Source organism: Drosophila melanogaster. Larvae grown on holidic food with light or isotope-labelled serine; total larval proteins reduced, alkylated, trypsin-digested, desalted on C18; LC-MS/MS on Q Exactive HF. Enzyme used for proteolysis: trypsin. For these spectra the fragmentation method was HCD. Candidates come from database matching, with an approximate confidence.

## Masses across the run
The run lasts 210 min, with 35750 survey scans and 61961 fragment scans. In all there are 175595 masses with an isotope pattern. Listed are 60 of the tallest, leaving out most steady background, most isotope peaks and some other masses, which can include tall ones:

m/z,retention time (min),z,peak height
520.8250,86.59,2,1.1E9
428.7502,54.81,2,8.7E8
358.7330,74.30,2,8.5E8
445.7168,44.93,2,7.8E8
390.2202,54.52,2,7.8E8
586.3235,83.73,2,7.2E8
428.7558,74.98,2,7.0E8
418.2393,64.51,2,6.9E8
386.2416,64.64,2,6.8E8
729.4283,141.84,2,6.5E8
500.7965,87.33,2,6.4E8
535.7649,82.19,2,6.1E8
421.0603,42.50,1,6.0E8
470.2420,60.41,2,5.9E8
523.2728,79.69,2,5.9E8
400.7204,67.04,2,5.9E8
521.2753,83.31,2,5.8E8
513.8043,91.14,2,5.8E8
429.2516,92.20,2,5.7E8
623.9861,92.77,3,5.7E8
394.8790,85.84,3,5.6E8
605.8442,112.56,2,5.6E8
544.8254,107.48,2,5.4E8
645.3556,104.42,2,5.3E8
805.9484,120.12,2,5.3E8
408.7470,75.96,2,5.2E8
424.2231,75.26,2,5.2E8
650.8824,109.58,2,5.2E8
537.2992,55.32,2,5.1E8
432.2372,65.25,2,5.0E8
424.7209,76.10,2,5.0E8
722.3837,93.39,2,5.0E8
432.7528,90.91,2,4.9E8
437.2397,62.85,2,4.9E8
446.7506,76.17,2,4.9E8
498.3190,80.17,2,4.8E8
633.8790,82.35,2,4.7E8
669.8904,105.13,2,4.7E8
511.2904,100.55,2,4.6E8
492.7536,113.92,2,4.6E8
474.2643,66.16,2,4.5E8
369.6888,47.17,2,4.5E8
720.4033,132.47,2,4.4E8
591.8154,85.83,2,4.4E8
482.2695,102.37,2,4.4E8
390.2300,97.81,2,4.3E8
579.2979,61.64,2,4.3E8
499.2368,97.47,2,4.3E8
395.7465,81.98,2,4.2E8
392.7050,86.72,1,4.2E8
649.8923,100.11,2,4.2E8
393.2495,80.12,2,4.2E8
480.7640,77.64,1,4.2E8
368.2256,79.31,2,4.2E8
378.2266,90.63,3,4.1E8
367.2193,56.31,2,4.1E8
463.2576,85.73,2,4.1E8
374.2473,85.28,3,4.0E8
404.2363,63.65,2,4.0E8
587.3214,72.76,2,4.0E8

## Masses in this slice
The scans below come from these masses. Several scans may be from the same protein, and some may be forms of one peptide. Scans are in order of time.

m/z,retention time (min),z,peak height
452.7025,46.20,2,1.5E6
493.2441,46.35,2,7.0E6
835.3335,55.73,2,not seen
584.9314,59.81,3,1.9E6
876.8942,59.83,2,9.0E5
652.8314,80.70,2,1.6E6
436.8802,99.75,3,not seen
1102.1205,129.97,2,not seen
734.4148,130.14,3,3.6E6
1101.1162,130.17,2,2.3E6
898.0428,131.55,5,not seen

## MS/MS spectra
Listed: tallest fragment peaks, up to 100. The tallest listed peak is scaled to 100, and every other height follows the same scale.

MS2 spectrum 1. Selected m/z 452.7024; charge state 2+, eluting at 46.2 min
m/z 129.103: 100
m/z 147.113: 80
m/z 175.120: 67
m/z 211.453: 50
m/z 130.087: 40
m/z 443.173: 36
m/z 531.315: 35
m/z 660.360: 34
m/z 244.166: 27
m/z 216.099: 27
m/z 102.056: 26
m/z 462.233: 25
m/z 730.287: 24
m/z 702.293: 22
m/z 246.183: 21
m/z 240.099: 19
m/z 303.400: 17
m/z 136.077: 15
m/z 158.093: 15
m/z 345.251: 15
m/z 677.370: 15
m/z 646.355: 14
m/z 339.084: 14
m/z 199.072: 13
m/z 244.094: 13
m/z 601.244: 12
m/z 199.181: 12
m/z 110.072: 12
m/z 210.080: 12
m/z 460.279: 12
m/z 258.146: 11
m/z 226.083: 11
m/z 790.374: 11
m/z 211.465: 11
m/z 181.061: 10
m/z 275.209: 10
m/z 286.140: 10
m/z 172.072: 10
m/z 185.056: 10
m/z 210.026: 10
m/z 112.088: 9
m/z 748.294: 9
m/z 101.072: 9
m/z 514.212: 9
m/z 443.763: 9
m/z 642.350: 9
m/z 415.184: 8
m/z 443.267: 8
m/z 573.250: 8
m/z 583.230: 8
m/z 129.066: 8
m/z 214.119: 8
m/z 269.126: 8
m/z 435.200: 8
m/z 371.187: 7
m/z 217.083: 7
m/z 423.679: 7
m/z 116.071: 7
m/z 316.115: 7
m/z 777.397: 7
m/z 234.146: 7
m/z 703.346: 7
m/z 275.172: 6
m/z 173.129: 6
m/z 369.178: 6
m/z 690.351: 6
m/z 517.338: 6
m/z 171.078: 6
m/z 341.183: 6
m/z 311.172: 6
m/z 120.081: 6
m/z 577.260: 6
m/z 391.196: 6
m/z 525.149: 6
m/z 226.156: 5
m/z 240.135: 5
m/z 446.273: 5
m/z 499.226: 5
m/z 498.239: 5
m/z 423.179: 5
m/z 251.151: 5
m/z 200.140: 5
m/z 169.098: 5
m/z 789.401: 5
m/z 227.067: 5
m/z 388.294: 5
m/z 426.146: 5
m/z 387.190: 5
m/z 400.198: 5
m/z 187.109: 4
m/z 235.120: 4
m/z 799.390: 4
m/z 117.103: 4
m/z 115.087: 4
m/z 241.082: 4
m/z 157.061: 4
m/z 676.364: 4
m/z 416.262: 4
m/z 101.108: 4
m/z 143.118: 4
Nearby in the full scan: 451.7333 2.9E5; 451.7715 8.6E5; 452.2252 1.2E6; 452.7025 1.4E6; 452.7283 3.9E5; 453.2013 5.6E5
Candidate: PDETASER
Estimated probability: 70%
Source protein: Mitochondrial import receptor subunit TOM22 homolog (mge, Q9VZL1), if the peptide is right
Annotation: 175.120 = y1 | 391.196 = y3 | 462.233 = y4 | 443.173 = b4 | 514.212 = b5 | 601.244 = b6 | 730.287 = b7 | 158.093 = y1-NH3 | 583.230 = b6-H2O | 415.184 = a4 | 573.250 = a6 | 702.293 = a7 | 102.056 = immonium E | 112.088 = immonium R-NH3

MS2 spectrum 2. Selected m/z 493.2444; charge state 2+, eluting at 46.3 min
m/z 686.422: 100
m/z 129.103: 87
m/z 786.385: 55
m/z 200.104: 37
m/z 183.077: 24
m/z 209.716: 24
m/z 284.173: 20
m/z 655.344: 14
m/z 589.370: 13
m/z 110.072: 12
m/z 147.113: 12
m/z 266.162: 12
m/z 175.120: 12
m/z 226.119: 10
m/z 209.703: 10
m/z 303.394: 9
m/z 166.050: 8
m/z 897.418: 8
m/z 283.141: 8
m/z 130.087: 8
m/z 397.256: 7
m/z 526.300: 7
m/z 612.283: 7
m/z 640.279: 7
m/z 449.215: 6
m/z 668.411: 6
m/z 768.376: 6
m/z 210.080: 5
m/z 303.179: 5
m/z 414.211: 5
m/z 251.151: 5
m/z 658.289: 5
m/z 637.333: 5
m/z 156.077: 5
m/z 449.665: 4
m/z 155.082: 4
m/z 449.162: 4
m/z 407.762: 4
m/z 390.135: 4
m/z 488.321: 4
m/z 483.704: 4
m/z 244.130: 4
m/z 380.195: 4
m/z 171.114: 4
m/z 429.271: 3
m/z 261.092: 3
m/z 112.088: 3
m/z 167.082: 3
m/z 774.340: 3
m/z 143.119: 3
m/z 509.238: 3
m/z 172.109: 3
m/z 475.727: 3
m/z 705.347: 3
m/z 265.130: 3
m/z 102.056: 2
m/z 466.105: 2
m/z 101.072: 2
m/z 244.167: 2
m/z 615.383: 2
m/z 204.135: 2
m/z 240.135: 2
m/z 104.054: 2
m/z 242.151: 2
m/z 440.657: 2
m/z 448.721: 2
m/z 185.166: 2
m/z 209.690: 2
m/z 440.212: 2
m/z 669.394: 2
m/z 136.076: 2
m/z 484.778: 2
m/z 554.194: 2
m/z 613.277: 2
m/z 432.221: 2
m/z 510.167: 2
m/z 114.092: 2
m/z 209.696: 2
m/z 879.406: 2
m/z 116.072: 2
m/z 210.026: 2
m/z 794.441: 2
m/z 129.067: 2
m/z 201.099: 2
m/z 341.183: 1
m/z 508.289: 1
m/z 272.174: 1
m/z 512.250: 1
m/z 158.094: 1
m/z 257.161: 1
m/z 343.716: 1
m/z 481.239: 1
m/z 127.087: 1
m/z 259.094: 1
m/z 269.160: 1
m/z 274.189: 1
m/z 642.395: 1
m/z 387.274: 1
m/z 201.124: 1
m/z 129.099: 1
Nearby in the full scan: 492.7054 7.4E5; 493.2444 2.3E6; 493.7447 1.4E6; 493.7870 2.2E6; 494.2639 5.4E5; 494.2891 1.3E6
Candidate: AQMEELHK
Estimated probability: 99%
Source protein: Mitochondrial import receptor subunit TOM22 homolog (mge, Q9VZL1)
Annotation: 147.113 = y1 | 284.173 = y2 | 397.256 = y3 | 526.300 = y4 | 655.344 = y5 | 786.385 = y6 | 200.104 = b2 | 129.103 = y1-H2O | 130.087 = y1-NH3 | 266.162 = y2-H2O | 508.289 = y4-H2O | 637.333 = y5-H2O | 768.376 = y6-H2O | 897.418 = y7-NH3 | 448.721 = y7-H2O^2 | 449.215 = y7-NH3^2 | 183.077 = b2-NH3 | 172.109 = a2 | 380.195 = internal-ELH | 390.135 = internal-MEE | 509.238 = internal-EELH | 101.072 = immonium Q | 102.056 = immonium E | 104.054 = immonium M | 110.072 = immonium H

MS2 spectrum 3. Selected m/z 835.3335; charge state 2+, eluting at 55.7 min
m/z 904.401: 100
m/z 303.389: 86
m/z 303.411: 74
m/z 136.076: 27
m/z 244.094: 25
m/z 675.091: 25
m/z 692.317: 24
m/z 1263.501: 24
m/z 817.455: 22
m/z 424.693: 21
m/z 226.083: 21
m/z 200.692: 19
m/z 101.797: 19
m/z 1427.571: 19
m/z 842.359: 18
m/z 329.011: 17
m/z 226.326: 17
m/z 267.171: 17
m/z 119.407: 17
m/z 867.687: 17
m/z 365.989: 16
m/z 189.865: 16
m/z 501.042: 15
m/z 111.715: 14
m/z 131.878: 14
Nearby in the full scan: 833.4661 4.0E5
Candidate: ENYDDEPDETASER
Estimated probability: 90%
Source protein: Mitochondrial import receptor subunit TOM22 homolog (mge, Q9VZL1)
Annotation: 692.317 = y6 | 904.401 = y8 | 1263.501 = y11 | 244.094 = b2 | 226.083 = b2-H2O | 136.076 = immonium Y

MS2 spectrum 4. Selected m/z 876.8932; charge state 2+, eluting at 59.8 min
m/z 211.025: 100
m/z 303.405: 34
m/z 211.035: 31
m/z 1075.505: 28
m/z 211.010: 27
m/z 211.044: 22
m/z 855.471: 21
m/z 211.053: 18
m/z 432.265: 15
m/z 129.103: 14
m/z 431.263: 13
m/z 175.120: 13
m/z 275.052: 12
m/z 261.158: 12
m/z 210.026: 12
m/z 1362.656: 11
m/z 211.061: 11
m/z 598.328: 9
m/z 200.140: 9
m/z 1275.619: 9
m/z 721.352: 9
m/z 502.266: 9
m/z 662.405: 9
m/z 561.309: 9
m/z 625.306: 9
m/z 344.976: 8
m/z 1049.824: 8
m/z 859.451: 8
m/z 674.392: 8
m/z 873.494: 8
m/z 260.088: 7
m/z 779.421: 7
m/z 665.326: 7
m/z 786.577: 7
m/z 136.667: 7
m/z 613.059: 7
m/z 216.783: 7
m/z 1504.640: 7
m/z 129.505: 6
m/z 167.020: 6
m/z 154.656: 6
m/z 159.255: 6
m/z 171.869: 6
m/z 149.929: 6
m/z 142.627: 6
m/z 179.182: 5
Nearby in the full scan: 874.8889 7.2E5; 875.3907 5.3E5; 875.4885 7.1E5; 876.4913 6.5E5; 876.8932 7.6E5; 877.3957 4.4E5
Candidate: DSGMSSLGGSKDETPER
Estimated probability: 90%
Source protein: Mitochondrial import receptor subunit TOM22 homolog (mge, Q9VZL1)
Annotation: 175.120 = y1 | 502.266 = y4 | 1075.505 = y10 | 1275.619 = y12 | 1362.656 = y13 | 260.088 = b3

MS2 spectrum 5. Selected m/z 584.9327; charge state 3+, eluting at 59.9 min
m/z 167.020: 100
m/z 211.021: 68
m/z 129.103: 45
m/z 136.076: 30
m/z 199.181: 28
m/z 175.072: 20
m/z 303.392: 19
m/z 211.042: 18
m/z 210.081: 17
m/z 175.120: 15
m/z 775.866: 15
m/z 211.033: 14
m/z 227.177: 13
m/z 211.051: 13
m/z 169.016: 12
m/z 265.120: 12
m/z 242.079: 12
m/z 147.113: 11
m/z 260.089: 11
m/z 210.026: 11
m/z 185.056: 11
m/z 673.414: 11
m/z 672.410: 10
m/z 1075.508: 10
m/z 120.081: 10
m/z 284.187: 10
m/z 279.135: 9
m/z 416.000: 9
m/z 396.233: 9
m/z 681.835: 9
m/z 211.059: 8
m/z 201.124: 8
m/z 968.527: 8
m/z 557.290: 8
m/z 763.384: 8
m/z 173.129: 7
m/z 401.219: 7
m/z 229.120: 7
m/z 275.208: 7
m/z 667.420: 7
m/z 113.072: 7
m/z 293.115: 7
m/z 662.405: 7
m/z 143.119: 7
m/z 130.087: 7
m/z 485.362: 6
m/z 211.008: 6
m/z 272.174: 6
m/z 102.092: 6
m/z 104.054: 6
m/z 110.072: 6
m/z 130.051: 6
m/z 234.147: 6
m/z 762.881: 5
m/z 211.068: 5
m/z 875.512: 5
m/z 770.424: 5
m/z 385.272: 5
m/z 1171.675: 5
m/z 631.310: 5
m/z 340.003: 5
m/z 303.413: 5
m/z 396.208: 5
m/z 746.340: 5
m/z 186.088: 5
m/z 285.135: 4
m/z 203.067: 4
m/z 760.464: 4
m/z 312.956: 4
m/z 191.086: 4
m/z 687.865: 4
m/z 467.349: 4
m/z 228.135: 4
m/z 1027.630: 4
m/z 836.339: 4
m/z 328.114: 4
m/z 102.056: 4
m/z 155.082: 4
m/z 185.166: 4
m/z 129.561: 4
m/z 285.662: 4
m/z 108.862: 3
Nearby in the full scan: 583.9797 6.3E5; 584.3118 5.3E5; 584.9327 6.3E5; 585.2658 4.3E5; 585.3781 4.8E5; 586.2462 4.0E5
Same neutral mass as scan 4, at another charge and at about the same time. The peaks in common include that scan's b3, y1 and y10.
Candidate: DSGMSSLGGSKDETPER
Estimated probability: 90%
Source protein: Mitochondrial import receptor subunit TOM22 homolog (mge, Q9VZL1)
Annotation: 175.120 = y1 | 401.219 = y3 | 631.310 = y5 | 746.340 = y6 | 1075.508 = y10 | 681.835 = y13^2 | 775.866 = y15^2 | 203.067 = b2 | 260.089 = b3 | 185.056 = b2-H2O | 242.079 = b3-H2O | 175.072 = a2 | 102.056 = immonium E | 104.054 = immonium M

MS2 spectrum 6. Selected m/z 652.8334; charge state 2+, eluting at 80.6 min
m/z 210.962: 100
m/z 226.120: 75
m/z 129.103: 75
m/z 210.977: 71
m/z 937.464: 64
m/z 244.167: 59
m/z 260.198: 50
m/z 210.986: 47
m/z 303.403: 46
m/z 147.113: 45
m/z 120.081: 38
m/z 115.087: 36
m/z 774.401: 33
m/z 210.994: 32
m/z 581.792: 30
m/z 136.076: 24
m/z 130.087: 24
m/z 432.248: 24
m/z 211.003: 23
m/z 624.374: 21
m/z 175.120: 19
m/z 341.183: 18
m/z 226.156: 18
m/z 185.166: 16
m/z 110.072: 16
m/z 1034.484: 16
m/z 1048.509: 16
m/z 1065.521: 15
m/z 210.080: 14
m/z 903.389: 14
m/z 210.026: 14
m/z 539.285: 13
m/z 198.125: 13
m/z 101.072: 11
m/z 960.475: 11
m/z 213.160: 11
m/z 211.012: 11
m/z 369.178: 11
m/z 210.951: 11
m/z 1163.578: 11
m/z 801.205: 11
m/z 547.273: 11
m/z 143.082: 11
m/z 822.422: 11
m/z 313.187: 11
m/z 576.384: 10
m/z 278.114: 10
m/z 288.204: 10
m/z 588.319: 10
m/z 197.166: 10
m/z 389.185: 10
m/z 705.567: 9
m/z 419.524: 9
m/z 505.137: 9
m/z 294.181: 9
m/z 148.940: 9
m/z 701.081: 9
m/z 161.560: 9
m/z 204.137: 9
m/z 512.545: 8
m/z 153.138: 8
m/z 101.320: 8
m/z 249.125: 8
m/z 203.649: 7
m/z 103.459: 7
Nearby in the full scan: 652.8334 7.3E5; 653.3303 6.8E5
Candidate: AAPQYNIDGDLK
Estimated probability: 99%
Source protein: Mitochondrial E3 ubiquitin protein ligase 1 (Mul1, Q9VZJ9)
Annotation: 147.113 = y1 | 260.198 = y2 | 432.248 = y4 | 547.273 = y5 | 774.401 = y7 | 937.464 = y8 | 1065.521 = y9 | 581.792 = y10^2 | 143.082 = b2 | 129.103 = y1-H2O | 130.087 = y1-NH3 | 115.087 = a2 | 389.185 = internal-PQY | 101.072 = immonium Q | 136.076 = immonium Y

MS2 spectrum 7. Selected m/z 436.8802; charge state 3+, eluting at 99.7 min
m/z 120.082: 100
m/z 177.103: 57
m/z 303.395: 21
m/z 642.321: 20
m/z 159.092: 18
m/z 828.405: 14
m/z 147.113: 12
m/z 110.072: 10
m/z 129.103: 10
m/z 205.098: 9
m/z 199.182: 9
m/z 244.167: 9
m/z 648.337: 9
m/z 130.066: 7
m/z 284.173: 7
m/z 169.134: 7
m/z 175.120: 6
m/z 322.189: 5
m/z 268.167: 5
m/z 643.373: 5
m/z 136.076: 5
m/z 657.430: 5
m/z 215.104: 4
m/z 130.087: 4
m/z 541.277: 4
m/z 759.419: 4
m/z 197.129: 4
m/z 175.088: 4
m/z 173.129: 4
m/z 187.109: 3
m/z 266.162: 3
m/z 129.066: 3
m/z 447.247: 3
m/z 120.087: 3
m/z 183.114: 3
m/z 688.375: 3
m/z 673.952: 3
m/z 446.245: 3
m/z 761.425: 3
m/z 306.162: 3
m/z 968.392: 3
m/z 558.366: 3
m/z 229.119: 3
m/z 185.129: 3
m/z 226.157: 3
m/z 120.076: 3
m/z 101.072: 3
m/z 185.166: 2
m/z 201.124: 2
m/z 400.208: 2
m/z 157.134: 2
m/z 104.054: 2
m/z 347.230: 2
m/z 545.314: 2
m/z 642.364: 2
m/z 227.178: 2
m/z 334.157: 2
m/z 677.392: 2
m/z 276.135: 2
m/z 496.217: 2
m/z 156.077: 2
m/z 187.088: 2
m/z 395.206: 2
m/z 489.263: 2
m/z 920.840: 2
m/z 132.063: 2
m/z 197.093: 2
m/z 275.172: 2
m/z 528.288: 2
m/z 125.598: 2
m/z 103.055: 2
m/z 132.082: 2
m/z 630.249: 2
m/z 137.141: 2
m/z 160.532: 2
Candidate: GFAGFWTEQHK at M+1
Estimated probability: 99%
Source protein: Mitochondrial E3 ubiquitin protein ligase 1 (Mul1, Q9VZJ9)
Annotation: 147.113 = y1 | 284.173 = y2 | 541.277 = y4 | 642.321 = y5 | 828.405 = y6 | 205.098 = b2 | 276.135 = b3 | 129.103 = y1-H2O | 130.087 = y1-NH3 | 266.162 = y2-H2O | 395.206 = y3-NH3 | 187.088 = b2-H2O | 177.103 = a2 | 129.066 = internal-AG | 306.162 = internal-FW-CO | 334.157 = internal-FW | 496.217 = internal-TEQH | 101.072 = immonium Q | 110.072 = immonium H | 120.082 = immonium F | 159.092 = immonium W

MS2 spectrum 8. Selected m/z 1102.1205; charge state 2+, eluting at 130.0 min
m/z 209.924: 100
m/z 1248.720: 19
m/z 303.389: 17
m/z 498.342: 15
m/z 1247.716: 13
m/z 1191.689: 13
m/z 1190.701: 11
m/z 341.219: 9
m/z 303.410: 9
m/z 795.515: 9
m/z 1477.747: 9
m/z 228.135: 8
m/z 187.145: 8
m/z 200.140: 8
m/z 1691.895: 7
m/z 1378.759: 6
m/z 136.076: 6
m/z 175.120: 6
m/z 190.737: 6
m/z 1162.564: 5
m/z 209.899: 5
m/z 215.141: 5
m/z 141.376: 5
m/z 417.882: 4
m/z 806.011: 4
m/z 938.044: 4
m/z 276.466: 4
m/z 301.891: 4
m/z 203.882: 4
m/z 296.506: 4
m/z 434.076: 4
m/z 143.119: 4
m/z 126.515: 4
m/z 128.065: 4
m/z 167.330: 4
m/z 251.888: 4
Candidate: QVLLGPGSAMGPGGPSPSLPLIR at M+2
Estimated probability: 90%
Source protein: Mitochondrial import receptor subunit TOM22 homolog (mge, Q9VZL1)
Annotation: 175.120 = y1 | 498.342 = y4 | 795.515 = y7 | 1190.701 = y12 | 1247.716 = y13 | 1378.759 = y14 | 228.135 = b2 | 341.219 = b3 | 200.140 = a2 | 1248.720 = y13 isotope

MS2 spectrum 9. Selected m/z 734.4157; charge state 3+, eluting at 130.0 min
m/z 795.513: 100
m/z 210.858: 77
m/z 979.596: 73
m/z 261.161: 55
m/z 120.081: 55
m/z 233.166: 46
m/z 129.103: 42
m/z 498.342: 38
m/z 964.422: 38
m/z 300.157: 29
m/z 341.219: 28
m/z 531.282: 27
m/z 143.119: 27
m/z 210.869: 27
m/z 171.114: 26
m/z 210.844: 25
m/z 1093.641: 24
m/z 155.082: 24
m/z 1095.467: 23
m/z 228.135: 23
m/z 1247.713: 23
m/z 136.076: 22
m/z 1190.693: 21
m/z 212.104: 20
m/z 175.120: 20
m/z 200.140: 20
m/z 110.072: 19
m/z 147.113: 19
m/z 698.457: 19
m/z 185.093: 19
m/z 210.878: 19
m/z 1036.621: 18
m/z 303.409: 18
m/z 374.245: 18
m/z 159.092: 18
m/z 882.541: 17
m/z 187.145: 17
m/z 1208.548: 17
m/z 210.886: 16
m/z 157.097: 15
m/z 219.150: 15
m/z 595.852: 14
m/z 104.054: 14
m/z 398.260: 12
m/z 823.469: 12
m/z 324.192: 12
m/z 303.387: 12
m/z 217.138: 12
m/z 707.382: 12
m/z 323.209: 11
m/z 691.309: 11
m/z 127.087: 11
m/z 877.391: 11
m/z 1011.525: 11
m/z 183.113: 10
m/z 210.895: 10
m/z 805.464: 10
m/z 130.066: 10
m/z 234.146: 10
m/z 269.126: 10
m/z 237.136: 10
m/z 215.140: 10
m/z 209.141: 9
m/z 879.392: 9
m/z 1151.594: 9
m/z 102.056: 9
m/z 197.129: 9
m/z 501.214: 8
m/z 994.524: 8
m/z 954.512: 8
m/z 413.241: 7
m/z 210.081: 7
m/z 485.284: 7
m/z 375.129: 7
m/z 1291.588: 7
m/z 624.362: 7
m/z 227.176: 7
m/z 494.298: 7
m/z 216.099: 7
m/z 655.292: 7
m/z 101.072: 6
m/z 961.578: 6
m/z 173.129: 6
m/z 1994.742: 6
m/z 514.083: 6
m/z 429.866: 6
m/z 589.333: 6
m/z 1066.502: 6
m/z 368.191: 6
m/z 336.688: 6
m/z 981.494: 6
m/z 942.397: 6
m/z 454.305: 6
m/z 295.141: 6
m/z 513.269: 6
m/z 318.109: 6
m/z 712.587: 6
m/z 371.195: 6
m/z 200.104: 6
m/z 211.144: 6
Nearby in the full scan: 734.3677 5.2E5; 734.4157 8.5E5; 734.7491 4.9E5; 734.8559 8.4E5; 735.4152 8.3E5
Candidate: QVLLGPGSAMGPGGPSPSLPLIR
Estimated probability: 99%
Source protein: Mitochondrial import receptor subunit TOM22 homolog (mge, Q9VZL1)
Annotation: 175.120 = y1 | 498.342 = y4 | 698.457 = y6 | 795.513 = y7 | 398.260 = y7^2 | 882.541 = y8 | 979.596 = y9 | 1036.621 = y10 | 1093.641 = y11 | 1190.693 = y12 | 595.852 = y12^2 | 1247.713 = y13 | 624.362 = y13^2 | 228.135 = b2 | 341.219 = b3 | 454.305 = b4 | 823.469 = b9 | 954.512 = b10 | 1011.525 = b11 | 961.578 = y9-H2O | 323.209 = b3-H2O | 324.192 = b3-NH3 | 494.298 = b5-NH3 | 805.464 = b9-H2O | 101.072 = a1 | 200.140 = a2 | 212.104 = internal-GPG | 216.099 = internal-GSA | 269.126 = internal-GPGG | 501.214 = internal-PGSAMG | 104.054 = immonium M
Probably co-isolated: LFLMSWC[Carbamidomethyl]PDTAK (2+, m/z 734.86): 147.113 = y1 | 261.161 = b2 | 374.245 = b3 | 531.282 = y5 | 691.309 = y6 | 877.391 = y7 | 964.422 = y8 | 1095.467 = y9 | 1208.548 = y10

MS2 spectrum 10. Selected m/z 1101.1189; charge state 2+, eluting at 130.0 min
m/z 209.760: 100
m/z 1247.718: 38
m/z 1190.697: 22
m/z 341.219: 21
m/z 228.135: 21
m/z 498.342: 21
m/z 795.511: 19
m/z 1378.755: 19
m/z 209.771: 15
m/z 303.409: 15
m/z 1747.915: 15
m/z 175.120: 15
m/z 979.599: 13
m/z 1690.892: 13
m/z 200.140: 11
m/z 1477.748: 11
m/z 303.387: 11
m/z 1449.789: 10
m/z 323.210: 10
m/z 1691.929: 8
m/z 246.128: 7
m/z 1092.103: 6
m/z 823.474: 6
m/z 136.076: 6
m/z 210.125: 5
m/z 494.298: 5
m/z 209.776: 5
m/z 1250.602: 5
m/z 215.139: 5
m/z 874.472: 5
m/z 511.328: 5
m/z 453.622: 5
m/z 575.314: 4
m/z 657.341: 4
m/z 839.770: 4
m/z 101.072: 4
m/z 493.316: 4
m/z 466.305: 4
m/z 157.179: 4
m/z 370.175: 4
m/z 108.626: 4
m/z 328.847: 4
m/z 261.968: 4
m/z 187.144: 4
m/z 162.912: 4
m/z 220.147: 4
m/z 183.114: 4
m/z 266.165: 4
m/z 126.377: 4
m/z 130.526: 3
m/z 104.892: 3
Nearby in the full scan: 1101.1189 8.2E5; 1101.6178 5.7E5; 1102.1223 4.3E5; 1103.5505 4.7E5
Same neutral mass as scan 9, at another charge and at about the same time. The peaks in common include scan 9's b3, b9, y1, y4, y7, y9, y12 and y13.
Candidate: QVLLGPGSAMGPGGPSPSLPLIR
Estimated probability: 99%
Source protein: Mitochondrial import receptor subunit TOM22 homolog (mge, Q9VZL1)
Annotation: 175.120 = y1 | 498.342 = y4 | 795.511 = y7 | 979.599 = y9 | 1190.697 = y12 | 1247.718 = y13 | 1378.755 = y14 | 1449.789 = y15 | 1690.892 = y18 | 1747.915 = y19 | 874.472 = y19^2 | 228.135 = b2 | 341.219 = b3 | 511.328 = b5 | 823.474 = b9 | 210.125 = b2-H2O | 323.210 = b3-H2O | 493.316 = b5-H2O | 494.298 = b5-NH3 | 101.072 = a1 | 200.140 = a2 | 1092.103 = prec-H2O^2

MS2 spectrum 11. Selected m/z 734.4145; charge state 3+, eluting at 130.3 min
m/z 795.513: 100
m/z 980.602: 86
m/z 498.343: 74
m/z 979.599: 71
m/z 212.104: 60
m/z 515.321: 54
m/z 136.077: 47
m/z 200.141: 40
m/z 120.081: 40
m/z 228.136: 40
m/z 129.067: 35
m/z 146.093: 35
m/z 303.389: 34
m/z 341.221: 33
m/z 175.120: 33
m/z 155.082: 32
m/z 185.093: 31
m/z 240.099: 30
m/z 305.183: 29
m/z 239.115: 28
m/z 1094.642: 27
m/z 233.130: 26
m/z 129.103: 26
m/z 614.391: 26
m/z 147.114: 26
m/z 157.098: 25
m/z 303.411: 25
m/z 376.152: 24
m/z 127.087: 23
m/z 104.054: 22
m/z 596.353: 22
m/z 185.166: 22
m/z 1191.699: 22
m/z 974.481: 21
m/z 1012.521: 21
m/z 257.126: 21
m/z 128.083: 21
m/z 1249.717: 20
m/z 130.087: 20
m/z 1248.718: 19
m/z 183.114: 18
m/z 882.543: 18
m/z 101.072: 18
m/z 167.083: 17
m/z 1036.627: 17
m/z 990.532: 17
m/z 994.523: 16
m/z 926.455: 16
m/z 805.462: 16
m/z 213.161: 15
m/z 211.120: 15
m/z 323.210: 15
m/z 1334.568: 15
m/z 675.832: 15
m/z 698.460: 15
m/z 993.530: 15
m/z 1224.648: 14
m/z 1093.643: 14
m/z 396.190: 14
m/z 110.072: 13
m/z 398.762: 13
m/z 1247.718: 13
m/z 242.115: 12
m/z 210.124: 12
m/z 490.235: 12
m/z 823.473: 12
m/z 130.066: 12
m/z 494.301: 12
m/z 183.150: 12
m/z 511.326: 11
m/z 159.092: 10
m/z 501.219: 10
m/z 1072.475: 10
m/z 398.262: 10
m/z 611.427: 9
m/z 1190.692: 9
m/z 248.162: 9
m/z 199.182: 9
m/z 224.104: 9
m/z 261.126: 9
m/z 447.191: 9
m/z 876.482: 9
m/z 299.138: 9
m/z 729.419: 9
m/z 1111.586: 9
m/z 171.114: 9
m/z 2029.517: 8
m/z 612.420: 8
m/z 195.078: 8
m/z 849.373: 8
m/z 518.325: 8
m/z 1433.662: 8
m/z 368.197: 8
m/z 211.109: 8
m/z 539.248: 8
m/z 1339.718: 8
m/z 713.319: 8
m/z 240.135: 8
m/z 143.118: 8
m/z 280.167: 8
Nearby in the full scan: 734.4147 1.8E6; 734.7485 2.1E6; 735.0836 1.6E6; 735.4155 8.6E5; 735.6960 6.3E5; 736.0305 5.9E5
The same neutral mass as scan 10, at another charge and at about the same time. Recurring here: that scan's b5, b9, y1, y4, y7, y9, y12 and y13.
Candidate: QVLLGPGSAMGPGGPSPSLPLIR
Estimated probability: 99%
Source protein: Mitochondrial import receptor subunit TOM22 homolog (mge, Q9VZL1)
Annotation: 175.120 = y1 | 498.343 = y4 | 611.427 = y5 | 698.460 = y6 | 795.513 = y7 | 398.262 = y7^2 | 882.543 = y8 | 979.599 = y9 | 1036.627 = y10 | 1093.643 = y11 | 1190.692 = y12 | 1247.718 = y13 | 228.136 = b2 | 341.221 = b3 | 511.326 = b5 | 823.473 = b9 | 210.124 = b2-H2O | 211.109 = b2-NH3 | 323.210 = b3-H2O | 494.301 = b5-NH3 | 805.462 = b9-H2O | 993.530 = b11-H2O | 101.072 = a1 | 200.141 = a2 | 212.104 = internal-GPG | 224.104 = internal-PGS-H2O | 242.115 = internal-PGS | 299.138 = internal-GPGS | 396.190 = internal-PGGPS | 104.054 = immonium M | 980.602 = y9 isotope | 1248.718 = y13 isotope | 1249.717 = y13 2nd isotope

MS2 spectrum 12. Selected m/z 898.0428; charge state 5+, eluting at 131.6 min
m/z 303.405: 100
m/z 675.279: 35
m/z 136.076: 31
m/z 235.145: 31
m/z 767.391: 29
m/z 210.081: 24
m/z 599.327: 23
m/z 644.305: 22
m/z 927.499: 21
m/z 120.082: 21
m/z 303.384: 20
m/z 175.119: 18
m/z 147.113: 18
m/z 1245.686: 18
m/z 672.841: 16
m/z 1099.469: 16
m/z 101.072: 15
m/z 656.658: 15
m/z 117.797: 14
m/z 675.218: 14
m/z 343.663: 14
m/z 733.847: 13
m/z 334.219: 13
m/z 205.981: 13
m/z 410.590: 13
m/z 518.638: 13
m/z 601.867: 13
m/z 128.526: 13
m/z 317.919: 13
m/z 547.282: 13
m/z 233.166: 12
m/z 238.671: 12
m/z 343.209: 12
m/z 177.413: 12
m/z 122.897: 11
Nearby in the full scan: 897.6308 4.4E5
Candidate: no reliable match

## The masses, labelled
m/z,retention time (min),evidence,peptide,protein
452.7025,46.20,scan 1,PDETASER (uncertain),"mge, if the peptide is right"
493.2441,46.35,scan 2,AQMEELHK,mge
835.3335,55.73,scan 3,ENYDDEPDETASER,mge
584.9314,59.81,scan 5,DSGMSSLGGSKDETPER,mge
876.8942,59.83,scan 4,DSGMSSLGGSKDETPER,mge
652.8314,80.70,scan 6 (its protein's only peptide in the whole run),AAPQYNIDGDLK,Mul1 (rests on one peptide)
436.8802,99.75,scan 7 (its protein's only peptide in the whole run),GFAGFWTEQHK at M+1,Mul1 (rests on one peptide)
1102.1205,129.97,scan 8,QVLLGPGSAMGPGGPSPSLPLIR at M+2,mge
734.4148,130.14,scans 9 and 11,QVLLGPGSAMGPGGPSPSLPLIR,mge
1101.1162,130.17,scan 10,QVLLGPGSAMGPGGPSPSLPLIR,mge
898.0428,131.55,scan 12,unknown,-

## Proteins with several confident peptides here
- Scans 2, 3, 4, 5, 8, 9, 10 and 11: 4 peptides of Mitochondrial import receptor subunit TOM22 homolog (mge, Q9VZL1). These scans cover residues 13-29, 42-55, 114-121 and 126-148 of its 148 residues. Scan 1 may belong here too.
- Scans 6 and 7: 2 peptides of Mitochondrial E3 ubiquitin protein ligase 1 (Mul1, Q9VZJ9). These scans cover residues 36-47 and 99-109 of its 338 residues.